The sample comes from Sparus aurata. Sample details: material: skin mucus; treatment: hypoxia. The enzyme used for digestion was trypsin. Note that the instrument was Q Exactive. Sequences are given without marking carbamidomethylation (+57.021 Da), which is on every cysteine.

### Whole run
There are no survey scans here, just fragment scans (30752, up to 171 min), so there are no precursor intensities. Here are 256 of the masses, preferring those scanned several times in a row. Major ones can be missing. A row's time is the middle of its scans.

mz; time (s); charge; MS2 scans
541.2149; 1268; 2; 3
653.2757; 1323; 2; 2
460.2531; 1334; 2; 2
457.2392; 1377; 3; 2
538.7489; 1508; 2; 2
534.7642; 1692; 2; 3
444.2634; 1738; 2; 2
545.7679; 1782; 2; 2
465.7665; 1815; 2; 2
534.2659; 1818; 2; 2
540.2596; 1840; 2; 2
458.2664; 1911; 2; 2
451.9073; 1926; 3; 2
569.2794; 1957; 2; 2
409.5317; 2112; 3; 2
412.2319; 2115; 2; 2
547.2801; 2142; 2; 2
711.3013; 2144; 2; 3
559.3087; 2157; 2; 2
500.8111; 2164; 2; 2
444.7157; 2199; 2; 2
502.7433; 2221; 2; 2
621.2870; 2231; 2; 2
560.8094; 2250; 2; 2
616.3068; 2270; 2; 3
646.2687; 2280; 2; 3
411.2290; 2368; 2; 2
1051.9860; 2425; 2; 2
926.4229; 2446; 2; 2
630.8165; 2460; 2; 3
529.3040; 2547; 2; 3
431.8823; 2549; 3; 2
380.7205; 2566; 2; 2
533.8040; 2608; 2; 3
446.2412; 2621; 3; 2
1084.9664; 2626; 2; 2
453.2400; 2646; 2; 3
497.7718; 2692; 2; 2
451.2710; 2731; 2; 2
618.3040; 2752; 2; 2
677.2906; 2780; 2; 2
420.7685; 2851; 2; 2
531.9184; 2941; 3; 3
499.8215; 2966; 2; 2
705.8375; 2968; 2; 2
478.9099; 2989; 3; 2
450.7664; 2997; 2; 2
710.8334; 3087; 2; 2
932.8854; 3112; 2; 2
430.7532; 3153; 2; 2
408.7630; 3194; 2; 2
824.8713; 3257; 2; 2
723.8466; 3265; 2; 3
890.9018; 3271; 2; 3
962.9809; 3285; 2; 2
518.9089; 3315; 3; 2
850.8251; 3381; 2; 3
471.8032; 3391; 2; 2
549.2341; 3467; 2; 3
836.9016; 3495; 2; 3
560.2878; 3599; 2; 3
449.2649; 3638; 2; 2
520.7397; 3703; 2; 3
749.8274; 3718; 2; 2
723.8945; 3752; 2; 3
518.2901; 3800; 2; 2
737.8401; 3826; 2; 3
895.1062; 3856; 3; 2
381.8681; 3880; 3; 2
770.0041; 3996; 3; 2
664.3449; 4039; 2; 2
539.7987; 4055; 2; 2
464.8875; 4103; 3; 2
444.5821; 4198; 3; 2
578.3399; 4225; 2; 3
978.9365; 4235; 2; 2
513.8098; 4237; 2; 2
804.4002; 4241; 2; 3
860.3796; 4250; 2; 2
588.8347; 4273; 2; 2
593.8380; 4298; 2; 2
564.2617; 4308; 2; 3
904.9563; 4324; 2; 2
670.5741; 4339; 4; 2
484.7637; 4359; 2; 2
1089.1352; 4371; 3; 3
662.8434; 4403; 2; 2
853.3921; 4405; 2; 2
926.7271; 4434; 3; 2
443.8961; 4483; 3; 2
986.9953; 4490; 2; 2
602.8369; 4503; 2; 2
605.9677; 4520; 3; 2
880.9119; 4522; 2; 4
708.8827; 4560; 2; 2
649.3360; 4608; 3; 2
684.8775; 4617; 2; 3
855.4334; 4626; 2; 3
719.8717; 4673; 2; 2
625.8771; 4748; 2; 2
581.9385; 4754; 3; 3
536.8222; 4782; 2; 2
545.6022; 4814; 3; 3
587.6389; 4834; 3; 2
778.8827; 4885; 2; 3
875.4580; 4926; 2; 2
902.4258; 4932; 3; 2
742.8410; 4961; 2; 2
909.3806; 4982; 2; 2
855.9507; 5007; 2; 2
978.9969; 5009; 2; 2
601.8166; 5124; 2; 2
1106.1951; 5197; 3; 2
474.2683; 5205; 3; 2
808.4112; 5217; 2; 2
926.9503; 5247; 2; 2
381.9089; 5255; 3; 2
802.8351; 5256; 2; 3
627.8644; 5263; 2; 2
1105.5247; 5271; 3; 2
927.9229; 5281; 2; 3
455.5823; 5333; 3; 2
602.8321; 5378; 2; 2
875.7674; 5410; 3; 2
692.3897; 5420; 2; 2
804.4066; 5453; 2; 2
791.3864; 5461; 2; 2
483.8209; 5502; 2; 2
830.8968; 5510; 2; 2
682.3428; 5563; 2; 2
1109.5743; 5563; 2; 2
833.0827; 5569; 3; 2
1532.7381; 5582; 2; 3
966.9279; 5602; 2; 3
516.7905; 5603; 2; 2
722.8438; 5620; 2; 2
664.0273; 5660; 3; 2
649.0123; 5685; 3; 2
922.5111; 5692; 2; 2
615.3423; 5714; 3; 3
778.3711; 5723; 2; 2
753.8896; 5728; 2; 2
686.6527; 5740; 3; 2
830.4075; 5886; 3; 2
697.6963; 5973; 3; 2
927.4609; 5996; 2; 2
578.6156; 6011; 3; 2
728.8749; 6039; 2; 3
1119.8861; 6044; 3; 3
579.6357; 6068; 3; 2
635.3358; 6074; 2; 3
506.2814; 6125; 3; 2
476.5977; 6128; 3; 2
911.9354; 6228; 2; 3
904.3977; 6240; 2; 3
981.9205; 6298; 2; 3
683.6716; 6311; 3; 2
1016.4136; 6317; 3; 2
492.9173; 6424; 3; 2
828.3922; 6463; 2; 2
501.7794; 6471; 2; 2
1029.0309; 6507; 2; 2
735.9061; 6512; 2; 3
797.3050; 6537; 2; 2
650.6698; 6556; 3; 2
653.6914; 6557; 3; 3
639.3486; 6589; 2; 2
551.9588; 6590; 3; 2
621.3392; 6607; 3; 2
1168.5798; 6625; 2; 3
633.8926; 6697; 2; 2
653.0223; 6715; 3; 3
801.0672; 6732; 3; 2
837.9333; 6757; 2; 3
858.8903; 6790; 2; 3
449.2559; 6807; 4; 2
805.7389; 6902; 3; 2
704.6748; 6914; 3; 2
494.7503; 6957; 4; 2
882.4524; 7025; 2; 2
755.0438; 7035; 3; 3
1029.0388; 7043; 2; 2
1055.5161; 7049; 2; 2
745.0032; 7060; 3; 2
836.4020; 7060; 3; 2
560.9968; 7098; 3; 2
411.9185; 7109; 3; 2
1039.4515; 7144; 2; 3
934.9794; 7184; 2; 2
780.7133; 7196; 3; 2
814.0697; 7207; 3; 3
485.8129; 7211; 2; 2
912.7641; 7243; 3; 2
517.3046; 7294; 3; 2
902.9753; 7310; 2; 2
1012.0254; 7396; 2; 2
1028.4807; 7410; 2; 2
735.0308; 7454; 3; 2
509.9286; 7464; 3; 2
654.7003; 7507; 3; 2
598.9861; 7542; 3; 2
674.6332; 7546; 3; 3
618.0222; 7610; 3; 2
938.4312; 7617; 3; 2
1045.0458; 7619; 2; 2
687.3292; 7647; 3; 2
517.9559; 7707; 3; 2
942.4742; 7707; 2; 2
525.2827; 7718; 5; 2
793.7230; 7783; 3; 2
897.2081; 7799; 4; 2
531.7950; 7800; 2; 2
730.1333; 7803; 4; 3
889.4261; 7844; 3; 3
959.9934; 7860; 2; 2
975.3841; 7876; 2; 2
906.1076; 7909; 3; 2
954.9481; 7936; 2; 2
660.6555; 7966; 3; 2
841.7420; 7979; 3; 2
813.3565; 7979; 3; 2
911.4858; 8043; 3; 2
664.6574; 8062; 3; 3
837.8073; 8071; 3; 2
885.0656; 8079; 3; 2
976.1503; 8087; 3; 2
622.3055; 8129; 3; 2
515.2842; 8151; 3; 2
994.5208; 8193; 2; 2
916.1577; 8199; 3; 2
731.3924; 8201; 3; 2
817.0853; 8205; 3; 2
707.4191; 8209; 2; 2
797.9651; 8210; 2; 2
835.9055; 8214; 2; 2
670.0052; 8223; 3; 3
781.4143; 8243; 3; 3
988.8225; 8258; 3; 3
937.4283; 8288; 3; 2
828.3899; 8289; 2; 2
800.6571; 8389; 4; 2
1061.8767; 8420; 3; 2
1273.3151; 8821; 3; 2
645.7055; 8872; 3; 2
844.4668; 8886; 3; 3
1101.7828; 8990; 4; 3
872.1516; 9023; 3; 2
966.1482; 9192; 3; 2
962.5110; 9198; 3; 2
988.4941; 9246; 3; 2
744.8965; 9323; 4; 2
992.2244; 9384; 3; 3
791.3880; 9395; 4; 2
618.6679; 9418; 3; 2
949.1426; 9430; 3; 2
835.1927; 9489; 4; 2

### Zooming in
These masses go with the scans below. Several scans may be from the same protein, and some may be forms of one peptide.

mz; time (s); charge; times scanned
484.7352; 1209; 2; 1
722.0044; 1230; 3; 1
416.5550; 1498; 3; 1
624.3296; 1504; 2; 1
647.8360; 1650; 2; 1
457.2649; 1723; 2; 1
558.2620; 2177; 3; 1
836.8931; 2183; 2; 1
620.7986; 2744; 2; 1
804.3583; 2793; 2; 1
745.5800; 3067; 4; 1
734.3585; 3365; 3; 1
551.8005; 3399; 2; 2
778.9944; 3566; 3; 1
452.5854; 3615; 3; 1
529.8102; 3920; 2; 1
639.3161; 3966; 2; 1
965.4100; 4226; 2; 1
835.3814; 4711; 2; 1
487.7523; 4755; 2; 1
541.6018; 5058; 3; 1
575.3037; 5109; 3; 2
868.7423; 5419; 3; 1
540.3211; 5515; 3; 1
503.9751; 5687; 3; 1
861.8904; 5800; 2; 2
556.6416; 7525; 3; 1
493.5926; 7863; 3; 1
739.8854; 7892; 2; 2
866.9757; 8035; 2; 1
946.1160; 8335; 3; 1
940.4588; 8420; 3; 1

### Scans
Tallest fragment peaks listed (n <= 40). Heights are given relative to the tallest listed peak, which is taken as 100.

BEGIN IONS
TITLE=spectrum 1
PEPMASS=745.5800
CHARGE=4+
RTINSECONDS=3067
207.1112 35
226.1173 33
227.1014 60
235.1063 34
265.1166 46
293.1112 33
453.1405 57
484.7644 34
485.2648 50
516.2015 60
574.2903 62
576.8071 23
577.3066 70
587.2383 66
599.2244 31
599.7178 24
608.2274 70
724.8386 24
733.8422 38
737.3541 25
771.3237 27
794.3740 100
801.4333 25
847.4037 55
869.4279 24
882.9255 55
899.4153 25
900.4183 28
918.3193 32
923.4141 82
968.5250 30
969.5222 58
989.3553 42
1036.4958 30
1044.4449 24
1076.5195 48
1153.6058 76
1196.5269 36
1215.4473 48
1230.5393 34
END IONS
Sequence: RDEDAPSKPQPSASLGGAPEAADDHMDTN (90%)
Source protein: Ubiquitin carboxyl-terminal hydrolase 4 (usp4, A0A671VQB3)
Identified fragments: 226.1173 = GAP internal, 516.2015 = b4, 587.2383 = b5, 599.2244 = y5-H2O, 599.7178 = y11-NH3^2, 608.2274 = y11^2, 724.8386 = b14-H2O^2, 733.8422 = b14^2, 771.3237 = b7, 847.4037 = b17^2, 882.9255 = b18^2, 899.4153 = b8, 900.4183 = b8 isotope, 918.3193 = y8, 989.3553 = y9, 1215.4473 = y11

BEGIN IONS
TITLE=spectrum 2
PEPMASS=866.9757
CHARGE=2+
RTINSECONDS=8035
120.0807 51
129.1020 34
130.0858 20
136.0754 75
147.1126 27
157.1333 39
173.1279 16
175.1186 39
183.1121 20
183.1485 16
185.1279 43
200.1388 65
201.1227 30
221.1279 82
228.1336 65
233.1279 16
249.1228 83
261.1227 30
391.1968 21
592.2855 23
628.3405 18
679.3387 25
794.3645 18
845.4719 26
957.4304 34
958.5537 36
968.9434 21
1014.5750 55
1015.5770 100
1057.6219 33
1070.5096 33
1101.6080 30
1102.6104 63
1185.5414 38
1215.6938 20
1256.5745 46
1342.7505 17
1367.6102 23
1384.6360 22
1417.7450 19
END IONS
Sequence: NLYDGLVLTEVQIQK (90%)
Source protein: GrpE protein homolog (GRPEL1, A0A671XTE9)
Identified fragments: 129.1020 = y1-H2O, 130.0858 = y1-NH3, 136.0754 = imm. Y, 147.1126 = y1, 200.1388 = a2, 228.1336 = b2, 391.1968 = b3, 845.4719 = y7, 958.5537 = y8, 1057.6219 = y9, 1342.7505 = y12

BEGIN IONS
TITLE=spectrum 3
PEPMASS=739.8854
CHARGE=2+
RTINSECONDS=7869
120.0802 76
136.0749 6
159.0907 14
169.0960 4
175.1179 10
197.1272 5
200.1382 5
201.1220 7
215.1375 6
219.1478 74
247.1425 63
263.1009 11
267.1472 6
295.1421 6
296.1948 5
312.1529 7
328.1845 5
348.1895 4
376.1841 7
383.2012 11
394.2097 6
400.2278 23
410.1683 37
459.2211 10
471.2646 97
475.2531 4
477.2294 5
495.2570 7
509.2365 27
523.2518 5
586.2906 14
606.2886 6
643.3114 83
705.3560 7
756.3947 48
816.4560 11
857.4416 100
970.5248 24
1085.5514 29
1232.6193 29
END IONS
Sequence: VFFDITIGDAPAGR (99%)
Source protein: Peptidyl-prolyl cis-trans isomerase (LOC115592636, A0A671YKH6)
Identified fragments: 120.0802 = imm. F, 169.0960 = AP internal, 175.1179 = y1, 197.1272 = IT-H2O internal, 215.1375 = IT internal, 219.1478 = a2, 247.1425 = b2, 263.1009 = FD internal, 267.1472 = FF-CO internal, 295.1421 = FF internal, 376.1841 = FDI internal, 383.2012 = y4-NH3, 394.2097 = b3, 400.2278 = y4, 410.1683 = FFD internal, 471.2646 = y5, 477.2294 = FDIT internal, 509.2365 = b4, 523.2518 = FFDI internal, 586.2906 = y6, 643.3114 = y7, 705.3560 = b6-H2O, 756.3947 = y8, 857.4416 = y9, 970.5248 = y10, 1085.5514 = y11, 1232.6193 = y12

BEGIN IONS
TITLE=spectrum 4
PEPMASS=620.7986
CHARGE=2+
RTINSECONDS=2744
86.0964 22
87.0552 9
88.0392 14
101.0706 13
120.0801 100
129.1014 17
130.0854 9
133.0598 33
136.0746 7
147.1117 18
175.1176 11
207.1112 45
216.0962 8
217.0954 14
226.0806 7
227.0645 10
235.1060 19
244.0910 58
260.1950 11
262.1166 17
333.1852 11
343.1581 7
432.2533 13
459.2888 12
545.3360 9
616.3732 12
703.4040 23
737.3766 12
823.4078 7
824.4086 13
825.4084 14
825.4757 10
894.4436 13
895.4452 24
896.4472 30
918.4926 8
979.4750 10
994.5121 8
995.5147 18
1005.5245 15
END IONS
Sequence: FNNQDYAQLK (99%)
Source protein: Calpain-1 catalytic subunit-like (LOC115594561, A0A671TZG3)
Identified fragments: 86.0964 = imm. L/I, 87.0552 = imm. N, 88.0392 = imm. D, 101.0706 = imm. Q, 120.0801 = imm. F, 129.1014 = y1-H2O, 130.0854 = y1-NH3, 136.0746 = imm. Y, 147.1117 = y1, 260.1950 = y2, 262.1166 = b2, 459.2888 = y4, 737.3766 = y6, 979.4750 = y8

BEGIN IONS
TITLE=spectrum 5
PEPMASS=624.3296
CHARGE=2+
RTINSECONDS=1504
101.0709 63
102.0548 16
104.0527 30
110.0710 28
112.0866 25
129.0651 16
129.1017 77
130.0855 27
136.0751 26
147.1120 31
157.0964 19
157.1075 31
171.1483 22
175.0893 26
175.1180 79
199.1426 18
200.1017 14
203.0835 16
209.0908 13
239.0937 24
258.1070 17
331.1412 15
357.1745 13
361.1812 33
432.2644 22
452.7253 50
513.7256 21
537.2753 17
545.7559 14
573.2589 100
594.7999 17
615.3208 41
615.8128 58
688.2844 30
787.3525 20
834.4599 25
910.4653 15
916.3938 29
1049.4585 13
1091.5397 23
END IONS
Sequence: RPVAGTEGAAYR (90%)
Source protein: Testin (TES, A0A671V1X9)
Identified fragments: 102.0548 = imm. E, 112.0866 = imm. R-NH3, 136.0751 = imm. Y, 157.1075 = y1-H2O, 175.1180 = y1, 200.1017 = GAA internal, 258.1070 = EGA internal, 537.2753 = y5, 615.3208 = precursor-H2O^2, 615.8128 = precursor-NH3^2, 910.4653 = b10, 1091.5397 = y11
Another precursor seems to contribute: MAQEVDPDGER [z=2] - 203.0835 = b2, 331.1412 = b3, 361.1812 = y3, 573.2589 = y5, 787.3525 = y7

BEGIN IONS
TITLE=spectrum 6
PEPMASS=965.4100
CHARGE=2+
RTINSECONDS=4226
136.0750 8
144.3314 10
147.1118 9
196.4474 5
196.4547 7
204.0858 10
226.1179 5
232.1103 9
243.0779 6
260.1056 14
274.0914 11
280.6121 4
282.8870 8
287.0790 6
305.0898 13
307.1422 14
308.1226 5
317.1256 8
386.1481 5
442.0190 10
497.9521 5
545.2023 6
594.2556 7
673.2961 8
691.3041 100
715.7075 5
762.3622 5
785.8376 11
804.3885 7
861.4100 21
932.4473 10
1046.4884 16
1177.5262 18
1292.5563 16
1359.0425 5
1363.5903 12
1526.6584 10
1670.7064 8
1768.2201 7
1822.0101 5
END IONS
Sequence: VCGSYADMNAGLPSEACK (99%)
Source protein: Calpain-1 catalytic subunit-like (LOC115594561, A0A671TZG3)
Identified fragments: 136.0750 = imm. Y, 147.1118 = y1, 232.1103 = a2, 260.1056 = b2, 287.0790 = CGS-H2O internal, 305.0898 = CGS internal, 307.1422 = y2, 308.1226 = GSY internal, 317.1256 = b3, 386.1481 = b4-H2O, 545.2023 = PSEAC internal, 594.2556 = y5, 673.2961 = y6-H2O, 691.3041 = y6, 804.3885 = y7, 861.4100 = y8, 932.4473 = y9, 1046.4884 = y10, 1177.5262 = y11, 1292.5563 = y12, 1363.5903 = y13, 1526.6584 = y14, 1670.7064 = y16

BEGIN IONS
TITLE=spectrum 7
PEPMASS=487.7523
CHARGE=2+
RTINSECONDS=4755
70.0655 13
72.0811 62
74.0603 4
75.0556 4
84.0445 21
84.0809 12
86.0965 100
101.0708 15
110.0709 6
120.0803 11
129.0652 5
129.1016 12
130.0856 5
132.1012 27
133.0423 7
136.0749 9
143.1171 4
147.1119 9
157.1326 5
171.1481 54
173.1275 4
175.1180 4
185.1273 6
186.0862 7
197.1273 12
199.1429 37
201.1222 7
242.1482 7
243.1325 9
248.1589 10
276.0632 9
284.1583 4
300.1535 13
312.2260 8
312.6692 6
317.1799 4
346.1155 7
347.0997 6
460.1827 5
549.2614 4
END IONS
Sequence: VVIADCGQL (90%)
Source protein: Peptidyl-prolyl cis-trans isomerase (LOC115592636, A0A671YKH6)
Identified fragments: 72.0811 = imm. V, 84.0445 = imm. Q-NH3, 86.0965 = imm. L/I, 101.0708 = imm. Q, 132.1012 = y1, 133.0423 = imm. C(cam), 157.1326 = IA-CO internal, 171.1481 = a2, 185.1273 = IA internal, 186.0862 = GQ internal, 199.1429 = b2, 242.1482 = y2-H2O, 243.1325 = y2-NH3, 276.0632 = DC internal, 300.1535 = y3-NH3, 312.2260 = b3, 317.1799 = y3, 346.1155 = CGQ internal, 347.0997 = ADC internal, 460.1827 = y4-NH3

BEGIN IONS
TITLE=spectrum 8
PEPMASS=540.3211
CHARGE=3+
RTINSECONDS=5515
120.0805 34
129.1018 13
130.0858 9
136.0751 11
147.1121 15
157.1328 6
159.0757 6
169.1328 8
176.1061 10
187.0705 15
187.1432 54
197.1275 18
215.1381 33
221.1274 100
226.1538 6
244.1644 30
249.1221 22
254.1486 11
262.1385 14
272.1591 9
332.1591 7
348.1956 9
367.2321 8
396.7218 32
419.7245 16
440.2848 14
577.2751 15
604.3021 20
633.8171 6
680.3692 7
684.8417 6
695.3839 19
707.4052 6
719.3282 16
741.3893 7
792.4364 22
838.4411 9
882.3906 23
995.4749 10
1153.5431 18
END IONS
Sequence: VPVAVSATAANVVPVPK (90%)
Source protein: Testin (TES, A0A671V1X9)
Identified fragments: 129.1018 = y1-H2O, 130.0858 = y1-NH3, 147.1121 = y1, 169.1328 = a2, 197.1275 = b2, 226.1538 = y2-H2O, 244.1644 = y2, 367.2321 = b4, 440.2848 = y4, 707.4052 = b8-H2O
Another precursor seems to contribute: TFTLGTLYDARDDK [z=3] - 249.1221 = b2, 262.1385 = y2, 604.3021 = y5, 719.3282 = y6, 882.3906 = y7, 995.4749 = y8, 1153.5431 = y10

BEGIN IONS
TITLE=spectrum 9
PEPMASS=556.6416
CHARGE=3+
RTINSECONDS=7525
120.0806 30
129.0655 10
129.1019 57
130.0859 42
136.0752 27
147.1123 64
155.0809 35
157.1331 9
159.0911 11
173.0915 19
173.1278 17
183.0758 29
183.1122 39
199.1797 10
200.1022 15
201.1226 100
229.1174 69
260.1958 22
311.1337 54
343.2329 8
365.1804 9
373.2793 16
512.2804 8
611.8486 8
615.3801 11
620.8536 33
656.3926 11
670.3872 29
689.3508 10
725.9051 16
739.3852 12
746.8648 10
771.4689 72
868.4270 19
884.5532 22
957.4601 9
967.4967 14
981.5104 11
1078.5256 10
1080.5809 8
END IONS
Sequence: EAQVEWLRPADILK (90%)
Source protein: Calpain-1 catalytic subunit-like (LOC115594561, A0A671TZG3)
Identified fragments: 129.1019 = y1-H2O, 130.0859 = y1-NH3, 147.1123 = y1, 159.0911 = imm. W, 173.0915 = a2, 183.0758 = b2-H2O, 260.1958 = y2, 311.1337 = b3-H2O, 373.2793 = y3, 611.8486 = y10-H2O^2, 620.8536 = y10^2, 656.3926 = y6, 670.3872 = y11^2, 725.9051 = y12-NH3^2

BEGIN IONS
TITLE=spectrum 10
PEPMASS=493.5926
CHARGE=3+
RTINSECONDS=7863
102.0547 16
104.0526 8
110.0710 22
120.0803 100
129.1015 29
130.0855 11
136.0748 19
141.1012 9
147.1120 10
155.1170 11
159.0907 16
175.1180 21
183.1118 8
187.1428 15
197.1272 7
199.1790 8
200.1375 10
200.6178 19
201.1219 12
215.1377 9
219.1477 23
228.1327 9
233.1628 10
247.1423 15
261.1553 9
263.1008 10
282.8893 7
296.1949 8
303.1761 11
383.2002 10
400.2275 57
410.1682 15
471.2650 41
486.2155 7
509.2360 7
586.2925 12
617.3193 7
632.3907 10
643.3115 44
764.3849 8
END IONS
The same neutral mass as scan 3, at another charge and at about the same time. Shared peaks include scan 3's b2, b4, y1, y4, y5, y6 and y7.
Sequence: VFFDITIGDAPAGR (99%)
Source protein: Peptidyl-prolyl cis-trans isomerase (LOC115592636, A0A671YKH6)
Identified fragments: 120.0803 = imm. F, 175.1180 = y1, 187.1428 = IT-CO internal, 197.1272 = IT-H2O internal, 200.6178 = y4^2, 215.1377 = IT internal, 219.1477 = a2, 247.1423 = b2, 263.1008 = FD internal, 303.1761 = y3, 383.2002 = y4-NH3, 400.2275 = y4, 410.1682 = FFD internal, 471.2650 = y5, 509.2360 = b4, 586.2925 = y6, 643.3115 = y7

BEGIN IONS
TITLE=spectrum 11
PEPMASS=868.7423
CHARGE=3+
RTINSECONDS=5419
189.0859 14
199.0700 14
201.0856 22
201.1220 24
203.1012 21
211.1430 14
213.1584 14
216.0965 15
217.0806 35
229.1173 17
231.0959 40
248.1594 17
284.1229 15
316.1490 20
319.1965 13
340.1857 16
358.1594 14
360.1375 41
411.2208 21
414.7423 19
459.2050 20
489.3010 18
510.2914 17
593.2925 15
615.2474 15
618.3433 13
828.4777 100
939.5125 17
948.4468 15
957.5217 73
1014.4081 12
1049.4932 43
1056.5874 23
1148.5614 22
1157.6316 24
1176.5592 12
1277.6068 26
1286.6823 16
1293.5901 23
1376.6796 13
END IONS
Sequence: TDVQDNEQTSEAETVEPIEAVATK (90%)
Source protein: LRR binding FLII interacting protein 1 (LRRFIP1, A0A671VB21)
Identified fragments: 189.0859 = a2, 199.0700 = b2-H2O, 201.0856 = EA internal, 201.1220 = y4-NH3^2, 211.1430 = PI internal, 217.0806 = b2, 229.1173 = VE internal, 248.1594 = y2, 316.1490 = b3, 319.1965 = y3, 340.1857 = EPI internal, 411.2208 = PIEA internal, 414.7423 = y8^2, 489.3010 = y5, 510.2914 = PIEAV internal, 618.3433 = y6, 828.4777 = y8, 939.5125 = y9-H2O, 957.5217 = y9, 1056.5874 = y10, 1157.6316 = y11, 1286.6823 = y12
Another precursor seems to contribute: TEEVEVTDLTDEDLK [z=2] - 231.0959 = b2, 360.1375 = b3, 459.2050 = b4, 948.4468 = y8, 1049.4932 = y9, 1148.5614 = y10, 1277.6068 = y11, 1376.6796 = y12

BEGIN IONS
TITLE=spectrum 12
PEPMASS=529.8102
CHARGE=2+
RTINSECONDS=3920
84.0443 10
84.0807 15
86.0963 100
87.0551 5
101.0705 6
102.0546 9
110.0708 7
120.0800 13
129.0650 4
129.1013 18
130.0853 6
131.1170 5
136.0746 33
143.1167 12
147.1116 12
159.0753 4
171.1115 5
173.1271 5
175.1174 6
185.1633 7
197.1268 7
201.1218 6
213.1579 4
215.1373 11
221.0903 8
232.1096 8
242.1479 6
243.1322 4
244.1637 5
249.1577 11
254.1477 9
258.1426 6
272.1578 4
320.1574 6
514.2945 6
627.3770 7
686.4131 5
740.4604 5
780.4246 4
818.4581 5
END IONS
Sequence: IQVTIIDEK (55%)
Source protein: Calpain-1 catalytic subunit-like (LOC115594561, A0A671TZG3), if the peptide is right
Identified fragments: 84.0443 = imm. E-H2O, 84.0807 = imm. K-NH3, 86.0963 = imm. L/I, 101.0705 = imm. Q, 102.0546 = imm. E, 129.1013 = y1-H2O, 130.0853 = y1-NH3, 147.1116 = y1, 242.1479 = b2, 258.1426 = y2-H2O

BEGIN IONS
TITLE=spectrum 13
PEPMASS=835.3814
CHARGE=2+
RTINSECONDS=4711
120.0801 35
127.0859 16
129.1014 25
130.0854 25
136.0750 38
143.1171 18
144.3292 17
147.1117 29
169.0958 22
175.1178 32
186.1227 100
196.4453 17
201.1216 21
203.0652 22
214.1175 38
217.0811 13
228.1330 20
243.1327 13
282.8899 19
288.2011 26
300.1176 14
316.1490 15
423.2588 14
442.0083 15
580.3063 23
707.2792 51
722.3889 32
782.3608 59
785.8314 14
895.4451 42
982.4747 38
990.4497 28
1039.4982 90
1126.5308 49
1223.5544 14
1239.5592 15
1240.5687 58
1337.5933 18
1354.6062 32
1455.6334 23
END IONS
Sequence: SDLNNSGSLSDYELR (90%)
Source protein: Calpain-1 catalytic subunit-like (LOC115594561, A0A671TZG3)
Identified fragments: 136.0750 = imm. Y, 175.1178 = y1, 201.1216 = SL internal, 203.0652 = b2, 228.1330 = LN internal, 243.1327 = EL internal, 288.2011 = y2, 316.1490 = b3, 580.3063 = y4, 782.3608 = y6, 895.4451 = y7, 982.4747 = y8, 1039.4982 = y9, 1126.5308 = y10, 1223.5544 = y11-NH3, 1240.5687 = y11, 1337.5933 = y12-NH3, 1354.6062 = y12

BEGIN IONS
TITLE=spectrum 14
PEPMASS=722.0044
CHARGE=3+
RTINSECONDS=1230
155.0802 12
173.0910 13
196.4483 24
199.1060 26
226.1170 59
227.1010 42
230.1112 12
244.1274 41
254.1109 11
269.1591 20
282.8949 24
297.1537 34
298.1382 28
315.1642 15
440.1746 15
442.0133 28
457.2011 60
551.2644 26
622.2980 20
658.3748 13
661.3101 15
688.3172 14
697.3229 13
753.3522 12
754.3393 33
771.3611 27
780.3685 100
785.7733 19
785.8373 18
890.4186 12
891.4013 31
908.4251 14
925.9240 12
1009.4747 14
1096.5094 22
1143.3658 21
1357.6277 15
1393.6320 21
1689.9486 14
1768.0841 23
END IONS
Sequence: AATAPSSGQPEASTQGTASSTEK (90%)
Source protein: Pre-B-cell leukemia homeobox interacting protein 1b (pbxip1b, A0A671X7R4)
Identified fragments: 155.0802 = AT-H2O internal, 173.0910 = AT internal, 199.1060 = PE-CO internal, 226.1170 = b3-H2O, 227.1010 = PE internal, 230.1112 = TQ internal, 244.1274 = b3, 297.1537 = b4-H2O, 298.1382 = PEA internal, 315.1642 = b4, 457.2011 = PSSGQ internal, 551.2644 = y5, 622.2980 = y6, 688.3172 = y14-H2O^2, 697.3229 = y14^2, 753.3522 = b9-H2O, 754.3393 = b9-NH3, 771.3611 = b9, 780.3685 = y8, 890.4186 = y9-H2O, 891.4013 = y9-NH3, 908.4251 = y9, 1009.4747 = y10, 1096.5094 = y11, 1393.6320 = y14

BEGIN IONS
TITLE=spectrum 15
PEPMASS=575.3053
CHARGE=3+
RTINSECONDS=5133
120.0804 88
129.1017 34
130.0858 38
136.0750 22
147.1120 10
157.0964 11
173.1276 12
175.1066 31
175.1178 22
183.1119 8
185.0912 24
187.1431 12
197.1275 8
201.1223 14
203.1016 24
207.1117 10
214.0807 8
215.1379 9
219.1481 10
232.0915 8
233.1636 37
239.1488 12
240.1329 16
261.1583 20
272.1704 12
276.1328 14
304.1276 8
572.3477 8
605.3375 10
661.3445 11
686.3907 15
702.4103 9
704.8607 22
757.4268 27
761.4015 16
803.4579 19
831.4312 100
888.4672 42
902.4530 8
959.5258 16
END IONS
Sequence: TTLSSFQKPEFSVPR (99%)
Source protein: Sorting nexin (SNX5, A0A671YVH5)
Identified fragments: 120.0804 = imm. F, 173.1276 = LS-CO internal, 175.1066 = a2, 175.1178 = y1, 183.1119 = LS-H2O internal, 185.0912 = b2-H2O, 187.1431 = TL-CO internal, 197.1275 = VP internal, 201.1223 = LS internal, 203.1016 = b2, 215.1379 = TL internal, 272.1704 = y2, 276.1328 = FQ internal, 605.3375 = y5, 661.3445 = y11^2, 704.8607 = y12^2, 761.4015 = y13^2, 831.4312 = y7, 959.5258 = y8

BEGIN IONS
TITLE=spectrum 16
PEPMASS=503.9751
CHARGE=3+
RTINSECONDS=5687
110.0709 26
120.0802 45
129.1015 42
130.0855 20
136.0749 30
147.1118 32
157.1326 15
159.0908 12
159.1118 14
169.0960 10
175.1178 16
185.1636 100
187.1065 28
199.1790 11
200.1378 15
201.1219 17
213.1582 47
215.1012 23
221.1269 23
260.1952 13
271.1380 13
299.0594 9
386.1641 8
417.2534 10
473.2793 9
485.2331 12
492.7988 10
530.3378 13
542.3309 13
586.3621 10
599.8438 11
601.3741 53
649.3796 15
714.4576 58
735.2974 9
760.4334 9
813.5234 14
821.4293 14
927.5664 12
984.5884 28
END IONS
Sequence: VLVDVGNVIAINRK (99%)
Source protein: PARP catalytic domain-containing protein (A0A671XHZ7)
Identified fragments: 129.1015 = y1-H2O, 130.0855 = y1-NH3, 147.1118 = y1, 185.1636 = a2, 187.1065 = VD-CO internal, 213.1582 = b2, 215.1012 = VD internal, 271.1380 = VGN internal, 386.1641 = DVGN internal, 417.2534 = y3, 492.7988 = y9^2, 530.3378 = y4, 542.3309 = y10^2, 599.8438 = y11^2, 601.3741 = y5, 649.3796 = y12^2, 714.4576 = y6, 813.5234 = y7, 927.5664 = y8, 984.5884 = y9

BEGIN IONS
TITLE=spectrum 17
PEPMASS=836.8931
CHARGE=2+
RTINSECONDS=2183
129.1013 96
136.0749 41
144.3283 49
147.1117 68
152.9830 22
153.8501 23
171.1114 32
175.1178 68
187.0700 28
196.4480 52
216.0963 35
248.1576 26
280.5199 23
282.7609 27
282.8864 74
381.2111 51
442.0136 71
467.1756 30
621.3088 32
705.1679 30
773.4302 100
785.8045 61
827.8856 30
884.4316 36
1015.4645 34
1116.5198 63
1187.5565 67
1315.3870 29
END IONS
Sequence: LGEGEATMTKDEYTK (99%)
Source protein: Sorting nexin (SNX5, A0A671YVH5)
Identified fragments: 129.1013 = y1-H2O, 136.0749 = imm. Y, 147.1117 = y1, 171.1114 = b2, 248.1576 = y2, 827.8856 = precursor-H2O^2, 884.4316 = y7, 1015.4645 = y8, 1116.5198 = y9, 1187.5565 = y10

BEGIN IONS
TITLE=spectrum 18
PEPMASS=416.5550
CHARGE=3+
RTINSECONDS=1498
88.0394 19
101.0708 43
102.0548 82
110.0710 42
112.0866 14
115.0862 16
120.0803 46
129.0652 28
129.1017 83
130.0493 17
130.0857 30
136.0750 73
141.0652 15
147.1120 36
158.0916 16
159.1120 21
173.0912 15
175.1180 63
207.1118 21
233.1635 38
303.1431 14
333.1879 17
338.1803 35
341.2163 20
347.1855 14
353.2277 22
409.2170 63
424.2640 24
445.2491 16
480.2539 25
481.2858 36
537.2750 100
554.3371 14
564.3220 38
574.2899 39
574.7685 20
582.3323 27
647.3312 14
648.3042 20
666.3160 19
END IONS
Sequence: RPVAGTEGAAYR (99%)
Source protein: Testin (TES, A0A671V1X9)
Identified fragments: 101.0708 = AG-CO internal, 102.0548 = imm. E, 112.0866 = imm. R-NH3, 129.0652 = AG internal, 136.0750 = imm. Y, 158.0916 = y1-NH3, 175.1180 = y1, 338.1803 = y2, 347.1855 = b7-H2O^2, 353.2277 = b3, 409.2170 = y3, 424.2640 = b4, 480.2539 = y4, 481.2858 = b5, 537.2750 = y5, 554.3371 = a6, 564.3220 = b6-H2O, 582.3323 = b6, 648.3042 = y6-H2O, 666.3160 = y6

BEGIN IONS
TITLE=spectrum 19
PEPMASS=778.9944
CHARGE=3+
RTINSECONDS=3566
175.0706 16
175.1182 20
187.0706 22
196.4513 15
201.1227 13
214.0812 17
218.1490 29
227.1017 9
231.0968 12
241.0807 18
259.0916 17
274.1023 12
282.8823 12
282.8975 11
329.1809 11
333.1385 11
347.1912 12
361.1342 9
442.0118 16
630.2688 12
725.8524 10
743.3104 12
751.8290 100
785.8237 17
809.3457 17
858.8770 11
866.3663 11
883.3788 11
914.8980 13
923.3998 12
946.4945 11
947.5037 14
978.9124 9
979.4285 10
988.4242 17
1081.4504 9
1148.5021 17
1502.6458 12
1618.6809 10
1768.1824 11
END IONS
Sequence: SSGEEEVDPEQHQEMFEEAK (99%)
Source protein: LRR binding FLII interacting protein 1 (LRRFIP1, A0A671VB21)
Identified fragments: 175.0706 = b2, 187.0706 = GE internal, 201.1227 = y2-NH3, 214.0812 = b3-H2O, 218.1490 = y2, 227.1017 = PE internal, 231.0968 = EE-CO internal, 241.0807 = EE-H2O internal, 259.0916 = EE internal, 274.1023 = SGE internal, 329.1809 = y3-H2O, 333.1385 = a4, 347.1912 = y3, 361.1342 = b4, 630.2688 = y10-NH3^2, 743.3104 = y12-NH3^2, 751.8290 = y12^2, 809.3457 = y13^2, 858.8770 = y14^2, 883.3788 = y7, 923.3998 = y15^2, 978.9124 = y16-H2O^2, 1148.5021 = y9, 1502.6458 = y12

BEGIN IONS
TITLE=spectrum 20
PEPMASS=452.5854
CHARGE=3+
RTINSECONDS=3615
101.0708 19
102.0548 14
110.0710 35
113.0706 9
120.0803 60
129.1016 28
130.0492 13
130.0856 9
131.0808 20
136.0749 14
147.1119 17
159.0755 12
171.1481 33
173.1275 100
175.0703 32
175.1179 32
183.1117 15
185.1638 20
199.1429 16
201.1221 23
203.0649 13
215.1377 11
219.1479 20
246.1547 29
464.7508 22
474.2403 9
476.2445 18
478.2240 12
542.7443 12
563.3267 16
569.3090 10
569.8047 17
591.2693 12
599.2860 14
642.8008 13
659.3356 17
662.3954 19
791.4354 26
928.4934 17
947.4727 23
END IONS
Sequence: TVQVHEVFLQR (99%)
Source protein: Sorting nexin (SNX5, A0A671YVH5)
Identified fragments: 101.0708 = imm. Q, 102.0548 = imm. E, 110.0710 = imm. H, 120.0803 = imm. F, 173.1275 = a2, 175.1179 = y1, 183.1117 = b2-H2O, 201.1221 = b2, 464.7508 = y7^2, 563.3267 = y4, 569.3090 = y9-H2O^2, 569.8047 = y9-NH3^2, 662.3954 = y5, 791.4354 = y6, 928.4934 = y7

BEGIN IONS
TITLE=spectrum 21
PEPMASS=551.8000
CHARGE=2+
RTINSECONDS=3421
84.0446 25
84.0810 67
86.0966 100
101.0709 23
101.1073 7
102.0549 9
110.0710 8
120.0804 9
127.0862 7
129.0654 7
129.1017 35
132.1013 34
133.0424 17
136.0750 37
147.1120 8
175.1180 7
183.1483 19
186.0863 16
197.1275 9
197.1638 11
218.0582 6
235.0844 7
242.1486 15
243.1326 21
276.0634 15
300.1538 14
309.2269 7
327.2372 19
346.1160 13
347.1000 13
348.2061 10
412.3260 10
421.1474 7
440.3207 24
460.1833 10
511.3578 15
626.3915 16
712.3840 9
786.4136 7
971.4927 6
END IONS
Against scan 7, this peptide measures about 128.10 Da heavier. The peaks in common include that scan's y1. Shifted by that mass: that scan's b2 to 327.2372 (b3 here), b3 to 440.3207 (b4 here).
Sequence: KVVIADCGQL (99%)
Source protein: Peptidyl-prolyl cis-trans isomerase (LOC115592636, A0A671YKH6)
Identified fragments: 84.0446 = imm. Q-NH3, 84.0810 = imm. K-NH3, 86.0966 = imm. L/I, 101.0709 = imm. Q, 101.1073 = a1, 132.1013 = y1, 133.0424 = imm. C(cam), 186.0863 = GQ internal, 218.0582 = CG internal, 242.1486 = y2-H2O, 243.1326 = y2-NH3, 276.0634 = DC internal, 300.1538 = y3-NH3, 309.2269 = b3-H2O, 327.2372 = b3, 346.1160 = CGQ internal, 347.1000 = ADC internal, 412.3260 = a4, 440.3207 = b4, 460.1833 = y4-NH3, 511.3578 = b5, 786.4136 = b7, 971.4927 = b9

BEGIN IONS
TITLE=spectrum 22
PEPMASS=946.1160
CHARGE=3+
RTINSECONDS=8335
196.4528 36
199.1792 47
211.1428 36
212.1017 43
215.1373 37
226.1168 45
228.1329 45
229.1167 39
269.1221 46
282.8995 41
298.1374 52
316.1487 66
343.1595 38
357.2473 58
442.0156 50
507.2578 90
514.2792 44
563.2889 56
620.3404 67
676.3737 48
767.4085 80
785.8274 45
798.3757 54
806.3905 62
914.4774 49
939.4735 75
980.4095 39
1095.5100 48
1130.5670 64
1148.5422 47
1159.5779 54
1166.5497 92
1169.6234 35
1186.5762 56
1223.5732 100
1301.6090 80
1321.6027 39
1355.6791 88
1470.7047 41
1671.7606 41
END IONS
Sequence: HTGPGILSM[Oxidation]ANAGPNTN[Deamidated]GSQFFLCTVK (90%)
Source protein: Peptidyl-prolyl cis-trans isomerase (LOC115592636, A0A671YKH6)
Identified fragments: 212.1017 = GPG internal, 226.1168 = AGP internal, 269.1221 = GPN internal, 507.2578 = y4, 563.2889 = b6, 620.3404 = y5, 676.3737 = b7, 767.4085 = y6, 798.3757 = y14-H2O^2, 914.4774 = y7, 1095.5100 = b11, 1148.5422 = b12-H2O, 1159.5779 = b13-CH4SO, 1166.5497 = b12, 1186.5762 = y10, 1223.5732 = b13, 1301.6090 = y11

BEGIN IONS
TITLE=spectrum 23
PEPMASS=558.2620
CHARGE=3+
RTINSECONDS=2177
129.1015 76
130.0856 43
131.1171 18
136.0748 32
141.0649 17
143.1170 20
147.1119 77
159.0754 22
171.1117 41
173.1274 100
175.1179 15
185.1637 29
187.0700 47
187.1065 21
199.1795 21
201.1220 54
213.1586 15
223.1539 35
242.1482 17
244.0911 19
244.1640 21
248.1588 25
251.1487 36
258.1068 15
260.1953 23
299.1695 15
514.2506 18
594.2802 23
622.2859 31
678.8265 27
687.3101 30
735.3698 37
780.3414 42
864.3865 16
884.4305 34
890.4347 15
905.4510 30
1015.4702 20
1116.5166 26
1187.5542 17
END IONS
The same neutral mass as scan 17, at another charge and at about the same time. Recurring here: that scan's b2, y1, y2, y7, y8, y9 and y10.
Sequence: LGEGEATMTKDEYTK (99%)
Source protein: Sorting nexin (SNX5, A0A671YVH5)
Identified fragments: 129.1015 = y1-H2O, 130.0856 = y1-NH3, 136.0748 = imm. Y, 143.1170 = a2, 147.1119 = y1, 171.1117 = b2, 244.0911 = GEG internal, 248.1588 = y2, 258.1068 = GEA internal, 594.2802 = y10^2, 687.3101 = y12^2, 780.3414 = y14^2, 884.4305 = y7, 1015.4702 = y8, 1116.5166 = y9, 1187.5542 = y10

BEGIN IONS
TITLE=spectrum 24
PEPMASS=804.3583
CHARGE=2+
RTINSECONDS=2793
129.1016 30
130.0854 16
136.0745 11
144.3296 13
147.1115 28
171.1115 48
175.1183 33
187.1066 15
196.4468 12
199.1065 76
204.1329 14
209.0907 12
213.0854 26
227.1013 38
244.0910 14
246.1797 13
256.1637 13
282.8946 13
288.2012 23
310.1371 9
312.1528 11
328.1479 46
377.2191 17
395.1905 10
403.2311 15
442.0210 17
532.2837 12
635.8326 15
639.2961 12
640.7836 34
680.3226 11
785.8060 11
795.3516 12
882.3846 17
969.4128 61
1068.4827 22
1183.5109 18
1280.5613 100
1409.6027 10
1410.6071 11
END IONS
Sequence: TPEPDVSSDSSEMVK (99%)
Source protein: Inhibitor of nuclear factor kappa-B kinase subunit alpha (CHUK, A0A671YKM0)
Identified fragments: 129.1016 = y1-H2O, 130.0854 = y1-NH3, 147.1115 = y1, 171.1115 = a2, 187.1066 = VS internal, 199.1065 = b2, 209.0907 = PE-H2O internal, 213.0854 = PD internal, 227.1013 = PE internal, 246.1797 = y2, 310.1371 = b3-H2O, 312.1528 = PDV internal, 328.1479 = b3, 377.2191 = y3, 639.2961 = b6, 640.7836 = y12^2, 680.3226 = y6, 795.3516 = y7, 882.3846 = y8, 969.4128 = y9, 1068.4827 = y10, 1183.5109 = y11, 1280.5613 = y12, 1409.6027 = y13, 1410.6071 = y13 isotope

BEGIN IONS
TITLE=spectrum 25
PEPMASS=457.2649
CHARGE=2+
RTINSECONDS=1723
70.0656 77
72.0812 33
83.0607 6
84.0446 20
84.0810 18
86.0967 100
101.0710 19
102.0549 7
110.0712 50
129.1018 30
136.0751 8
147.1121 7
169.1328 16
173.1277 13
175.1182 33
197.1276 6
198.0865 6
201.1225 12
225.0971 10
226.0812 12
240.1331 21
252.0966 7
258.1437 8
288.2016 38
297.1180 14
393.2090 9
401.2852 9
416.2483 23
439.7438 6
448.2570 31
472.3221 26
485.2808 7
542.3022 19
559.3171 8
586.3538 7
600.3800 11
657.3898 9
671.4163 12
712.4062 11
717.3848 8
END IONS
Sequence: QNAQAILR (99%)
Source protein: PARP catalytic domain-containing protein (A0A671XHZ7)
Identified fragments: 84.0446 = imm. Q-NH3, 86.0967 = imm. L/I, 101.0710 = a1, 175.1182 = y1, 225.0971 = b2-H2O, 226.0812 = b2-NH3, 288.2016 = y2, 297.1180 = b3-NH3, 401.2852 = y3, 448.2570 = precursor-H2O^2, 472.3221 = y4, 600.3800 = y5, 671.4163 = y6

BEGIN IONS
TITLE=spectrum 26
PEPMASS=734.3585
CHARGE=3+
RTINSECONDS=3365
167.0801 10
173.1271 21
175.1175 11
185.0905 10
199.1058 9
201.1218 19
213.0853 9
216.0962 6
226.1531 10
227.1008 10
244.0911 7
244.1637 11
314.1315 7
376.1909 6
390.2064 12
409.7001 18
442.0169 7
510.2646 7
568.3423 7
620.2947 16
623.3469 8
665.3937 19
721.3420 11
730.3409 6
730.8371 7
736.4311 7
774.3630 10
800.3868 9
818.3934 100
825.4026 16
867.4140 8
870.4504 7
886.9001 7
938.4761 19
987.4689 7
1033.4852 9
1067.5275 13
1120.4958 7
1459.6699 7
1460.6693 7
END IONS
Sequence: TVTAHLSDLETSQPTTESQR (99%)
Source protein: Spartin a (SPART, A0A671WUU1)
Identified fragments: 173.1271 = a2, 175.1175 = y1, 199.1058 = PT internal, 201.1218 = b2, 216.0962 = SQ internal, 390.2064 = y3, 409.7001 = y7^2, 510.2646 = b5, 620.2947 = y5, 623.3469 = b6, 721.3420 = y6, 800.3868 = y7-H2O, 818.3934 = y7, 825.4026 = b8, 1033.4852 = y9, 1067.5275 = b10

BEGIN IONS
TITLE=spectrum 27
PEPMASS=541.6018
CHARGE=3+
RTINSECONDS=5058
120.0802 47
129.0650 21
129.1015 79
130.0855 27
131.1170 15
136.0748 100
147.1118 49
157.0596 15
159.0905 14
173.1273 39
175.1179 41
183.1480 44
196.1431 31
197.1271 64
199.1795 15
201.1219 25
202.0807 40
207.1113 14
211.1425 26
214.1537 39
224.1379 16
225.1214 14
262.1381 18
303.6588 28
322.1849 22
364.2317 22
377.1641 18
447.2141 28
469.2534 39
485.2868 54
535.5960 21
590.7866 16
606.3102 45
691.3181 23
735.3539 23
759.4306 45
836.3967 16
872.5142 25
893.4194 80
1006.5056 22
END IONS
Sequence: QLSNSSLGTEHFFR (99%)
Source protein: Si:dkey-85k7.12 (A0A671UPQ6)
Identified fragments: 120.0802 = imm. F, 175.1179 = y1, 214.1537 = a2, 224.1379 = b2-H2O, 225.1214 = b2-NH3, 303.6588 = y4^2, 322.1849 = y2, 447.2141 = y7^2, 469.2534 = y3, 535.5960 = precursor-H2O^3, 590.7866 = y10^2, 606.3102 = y4, 691.3181 = y12^2, 735.3539 = y5, 836.3967 = y6, 893.4194 = y7, 1006.5056 = y8

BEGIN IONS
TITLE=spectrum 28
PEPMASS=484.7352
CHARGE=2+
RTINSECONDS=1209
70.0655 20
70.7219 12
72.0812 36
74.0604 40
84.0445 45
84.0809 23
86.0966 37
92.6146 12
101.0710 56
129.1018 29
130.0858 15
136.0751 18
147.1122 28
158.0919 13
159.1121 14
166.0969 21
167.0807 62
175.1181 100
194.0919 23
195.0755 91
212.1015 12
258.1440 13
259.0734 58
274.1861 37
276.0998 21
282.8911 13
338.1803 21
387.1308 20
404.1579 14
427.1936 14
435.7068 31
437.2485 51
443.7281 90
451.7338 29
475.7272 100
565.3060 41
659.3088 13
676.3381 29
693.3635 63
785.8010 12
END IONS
Sequence: QM[Oxidation]QQYVR (99%)
Source protein: Testin (TES, A0A671V1X9)
Identified fragments: 72.0812 = imm. V, 84.0445 = imm. Q-NH3, 101.0710 = a1, 136.0751 = imm. Y, 158.0919 = y1-NH3, 175.1181 = y1, 212.1015 = b2-CH4SO, 259.0734 = b2-NH3, 274.1861 = y2, 276.0998 = b2, 387.1308 = b3-NH3, 404.1579 = b3, 437.2485 = y3, 475.7272 = precursor-H2O^2, 565.3060 = y4, 676.3381 = y5-NH3, 693.3635 = y5

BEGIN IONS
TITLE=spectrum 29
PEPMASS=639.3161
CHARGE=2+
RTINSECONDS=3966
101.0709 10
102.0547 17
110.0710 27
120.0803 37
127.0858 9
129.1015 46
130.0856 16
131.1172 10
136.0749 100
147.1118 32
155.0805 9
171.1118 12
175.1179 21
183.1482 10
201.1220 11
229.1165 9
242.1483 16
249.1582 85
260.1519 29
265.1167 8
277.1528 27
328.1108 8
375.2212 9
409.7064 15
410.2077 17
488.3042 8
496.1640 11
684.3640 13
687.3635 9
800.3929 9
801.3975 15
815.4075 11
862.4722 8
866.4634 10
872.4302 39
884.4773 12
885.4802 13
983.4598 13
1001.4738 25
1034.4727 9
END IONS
Sequence: LYEGPDDLVEK (99%)
Source protein: Receptor (TNFRSF)-interacting serine-threonine kinase 1, like (ripk1l, A0A671Y7F5)
Identified fragments: 102.0547 = imm. E, 127.0858 = GP-CO internal, 129.1015 = y1-H2O, 130.0856 = y1-NH3, 136.0749 = imm. Y, 147.1118 = y1, 155.0805 = GP internal, 201.1220 = DL-CO internal, 229.1165 = DL internal, 249.1582 = a2, 277.1528 = b2, 328.1108 = PDD internal, 375.2212 = y3, 488.3042 = y4, 815.4075 = y7, 872.4302 = y8, 983.4598 = y9-H2O, 1001.4738 = y9

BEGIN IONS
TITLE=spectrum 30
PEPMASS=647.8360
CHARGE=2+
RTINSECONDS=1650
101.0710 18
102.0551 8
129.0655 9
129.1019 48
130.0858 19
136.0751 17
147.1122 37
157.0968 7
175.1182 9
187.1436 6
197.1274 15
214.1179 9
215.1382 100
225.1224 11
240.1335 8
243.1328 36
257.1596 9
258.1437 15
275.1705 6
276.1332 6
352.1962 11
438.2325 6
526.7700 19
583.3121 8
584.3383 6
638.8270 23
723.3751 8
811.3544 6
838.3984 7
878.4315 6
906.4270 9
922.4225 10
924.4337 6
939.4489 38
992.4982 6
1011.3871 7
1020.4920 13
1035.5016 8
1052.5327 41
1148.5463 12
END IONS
Sequence: EIITDREYQK (99%)
Source protein: Uncharacterized LOC115587419 (LOC115587419, A0A671W5H9)
Identified fragments: 101.0710 = imm. Q, 102.0551 = a1, 129.1019 = y1-H2O, 130.0858 = y1-NH3, 136.0751 = imm. Y, 147.1122 = y1, 215.1382 = a2, 225.1224 = b2-H2O, 243.1328 = b2, 257.1596 = y2-H2O, 258.1437 = y2-NH3, 275.1705 = y2, 438.2325 = y3, 526.7700 = y8^2, 583.3121 = y9^2, 638.8270 = precursor-H2O^2, 723.3751 = y5, 838.3984 = y6, 922.4225 = y7-NH3, 939.4489 = y7, 992.4982 = a8, 1020.4920 = b8, 1035.5016 = y8-NH3, 1052.5327 = y8, 1148.5463 = b9

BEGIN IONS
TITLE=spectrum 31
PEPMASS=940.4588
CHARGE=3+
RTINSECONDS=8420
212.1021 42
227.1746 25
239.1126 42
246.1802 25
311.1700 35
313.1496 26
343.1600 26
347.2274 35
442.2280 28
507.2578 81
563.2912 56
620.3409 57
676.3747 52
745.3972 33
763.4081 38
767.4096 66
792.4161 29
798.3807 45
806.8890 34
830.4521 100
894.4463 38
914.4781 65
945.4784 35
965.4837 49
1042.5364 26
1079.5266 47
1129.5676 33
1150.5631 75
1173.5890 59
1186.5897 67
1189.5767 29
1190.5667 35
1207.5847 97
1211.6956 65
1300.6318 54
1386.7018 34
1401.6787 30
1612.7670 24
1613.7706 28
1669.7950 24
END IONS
Against scan 22, this peptide measures about 16.97 Da lighter. Recurring here: scan 22's b6, b7, y4, y5, y6, y7 and y10.
Sequence: HTGPGILSMANAGPNTNGSQFFLCTVK (99%)
Source protein: Peptidyl-prolyl cis-trans isomerase (LOC115592636, A0A671YKH6)
Identified fragments: 212.1021 = PN internal, 227.1746 = IL internal, 239.1126 = b2, 246.1802 = y2, 313.1496 = PNT internal, 347.2274 = y3, 507.2578 = y4, 563.2912 = b6, 620.3409 = y5, 676.3747 = b7, 745.3972 = b8-H2O, 763.4081 = b8, 767.4096 = y6, 798.3807 = y14-NH3^2, 806.8890 = y14^2, 894.4463 = b9, 914.4781 = y7, 965.4837 = b10, 1042.5364 = y8, 1079.5266 = b11, 1129.5676 = y9, 1150.5631 = b12, 1186.5897 = y10, 1189.5767 = b13-H2O, 1190.5667 = b13-NH3, 1207.5847 = b13, 1300.6318 = y11, 1401.6787 = y12, 1612.7670 = y14, 1613.7706 = y14 isotope, 1669.7950 = y15

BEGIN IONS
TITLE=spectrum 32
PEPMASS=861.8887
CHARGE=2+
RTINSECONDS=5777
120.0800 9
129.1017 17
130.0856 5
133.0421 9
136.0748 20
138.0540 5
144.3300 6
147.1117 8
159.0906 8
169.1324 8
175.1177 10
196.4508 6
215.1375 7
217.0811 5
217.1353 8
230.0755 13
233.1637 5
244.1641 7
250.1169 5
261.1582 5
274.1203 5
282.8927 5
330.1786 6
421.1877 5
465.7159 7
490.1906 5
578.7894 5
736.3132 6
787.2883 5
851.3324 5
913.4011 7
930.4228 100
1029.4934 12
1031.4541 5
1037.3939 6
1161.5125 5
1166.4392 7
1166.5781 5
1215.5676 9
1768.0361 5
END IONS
Sequence: GYDTAWVPPNCGMVR (90%)
Source protein: PARP catalytic domain-containing protein (A0A671XHZ7)
Identified fragments: 133.0421 = imm. C(cam), 136.0748 = imm. Y, 159.0906 = imm. W, 175.1177 = y1, 217.0811 = DT internal, 465.7159 = y8^2, 490.1906 = b5-H2O, 736.3132 = y6, 913.4011 = y8-NH3, 930.4228 = y8, 1029.4934 = y9, 1215.5676 = y10

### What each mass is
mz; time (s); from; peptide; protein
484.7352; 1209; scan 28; QM[Oxidation]QQYVR; TES
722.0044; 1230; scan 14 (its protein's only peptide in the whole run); AATAPSSGQPEASTQGTASSTEK; pbxip1b (rests on one peptide)
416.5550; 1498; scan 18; RPVAGTEGAAYR; TES
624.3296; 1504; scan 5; RPVAGTEGAAYR; TES
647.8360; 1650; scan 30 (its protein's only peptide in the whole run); EIITDREYQK; Uncharacterized LOC115587419 (A0A671W5H9) (rests on one peptide)
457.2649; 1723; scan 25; QNAQAILR; PARP catalytic domain-containing protein (A0A671XHZ7)
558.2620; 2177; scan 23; LGEGEATMTKDEYTK; SNX5
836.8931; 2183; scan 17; LGEGEATMTKDEYTK; SNX5
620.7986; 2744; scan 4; FNNQDYAQLK; Calpain-1 catalytic subunit-like (A0A671TZG3)
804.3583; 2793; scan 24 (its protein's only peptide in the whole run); TPEPDVSSDSSEMVK; CHUK (rests on one peptide)
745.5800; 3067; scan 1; RDEDAPSKPQPSASLGGAPEAADDHMDTN; usp4
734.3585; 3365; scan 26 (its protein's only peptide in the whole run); TVTAHLSDLETSQPTTESQR; SPART (rests on one peptide)
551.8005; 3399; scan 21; KVVIADCGQL; Peptidyl-prolyl cis-trans isomerase (A0A671YKH6)
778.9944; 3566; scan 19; SSGEEEVDPEQHQEMFEEAK; LRRFIP1
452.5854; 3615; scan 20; TVQVHEVFLQR; SNX5
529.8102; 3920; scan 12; IQVTIIDEK (uncertain); Calpain-1 catalytic subunit-like (A0A671TZG3), if the peptide is right
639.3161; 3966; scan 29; LYEGPDDLVEK; ripk1l
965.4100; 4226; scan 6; VCGSYADMNAGLPSEACK; Calpain-1 catalytic subunit-like (A0A671TZG3)
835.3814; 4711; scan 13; SDLNNSGSLSDYELR; Calpain-1 catalytic subunit-like (A0A671TZG3)
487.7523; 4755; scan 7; VVIADCGQL; Peptidyl-prolyl cis-trans isomerase (A0A671YKH6)
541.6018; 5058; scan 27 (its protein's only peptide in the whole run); QLSNSSLGTEHFFR; Si:dkey-85k7.12 (A0A671UPQ6) (rests on one peptide)
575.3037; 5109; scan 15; TTLSSFQKPEFSVPR; SNX5
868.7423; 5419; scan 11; TDVQDNEQTSEAETVEPIEAVATK; LRRFIP1
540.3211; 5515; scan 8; VPVAVSATAANVVPVPK; TES
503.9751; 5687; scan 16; VLVDVGNVIAINRK; PARP catalytic domain-containing protein (A0A671XHZ7)
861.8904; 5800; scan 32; GYDTAWVPPNCGMVR; PARP catalytic domain-containing protein (A0A671XHZ7)
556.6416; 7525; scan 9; EAQVEWLRPADILK; Calpain-1 catalytic subunit-like (A0A671TZG3)
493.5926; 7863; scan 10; VFFDITIGDAPAGR; Peptidyl-prolyl cis-trans isomerase (A0A671YKH6)
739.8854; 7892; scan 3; VFFDITIGDAPAGR; Peptidyl-prolyl cis-trans isomerase (A0A671YKH6)
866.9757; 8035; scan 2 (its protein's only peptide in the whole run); NLYDGLVLTEVQIQK; GRPEL1 (rests on one peptide)
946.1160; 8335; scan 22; HTGPGILSM[Oxidation]ANAGPNTN[Deamidated]GSQFFLCTVK; Peptidyl-prolyl cis-trans isomerase (A0A671YKH6)
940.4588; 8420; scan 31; HTGPGILSMANAGPNTNGSQFFLCTVK; Peptidyl-prolyl cis-trans isomerase (A0A671YKH6)

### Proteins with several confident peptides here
- Scans 3, 7, 10, 21, 22 and 31: 4 peptides of Peptidyl-prolyl cis-trans isomerase (LOC115592636, A0A671YKH6). These scans cover residues 6-19, 92-118 and 155-164 of its 164 residues.
- Scans 4, 6, 9 and 13: 4 peptides of Calpain-1 catalytic subunit-like (LOC115594561, A0A671TZG3). These scans cover residues 29-38, 71-84, 194-211 and 636-650 of its 720 residues. Scan 12 may belong here too.
- Scans 5, 8, 18 and 28: 3 peptides of Testin (TES, A0A671V1X9). These scans cover residues 162-178, 211-222 and 250-256 of its 687 residues.
- Scans 11 and 19: 2 peptides of LRR binding FLII interacting protein 1 (LRRFIP1, A0A671VB21). These scans cover residues 599-618 and 1001-1024 of its 1197 residues.
- Scans 15, 17, 20 and 23: 3 peptides of Sorting nexin (SNX5, A0A671YVH5). These scans cover residues 48-62, 104-118 and 134-144 of its 399 residues.
- Scans 16, 25 and 32: 3 peptides of PARP catalytic domain-containing protein (A0A671XHZ7). These scans cover residues 39-46, 87-100 and 112-126 of its 168 residues.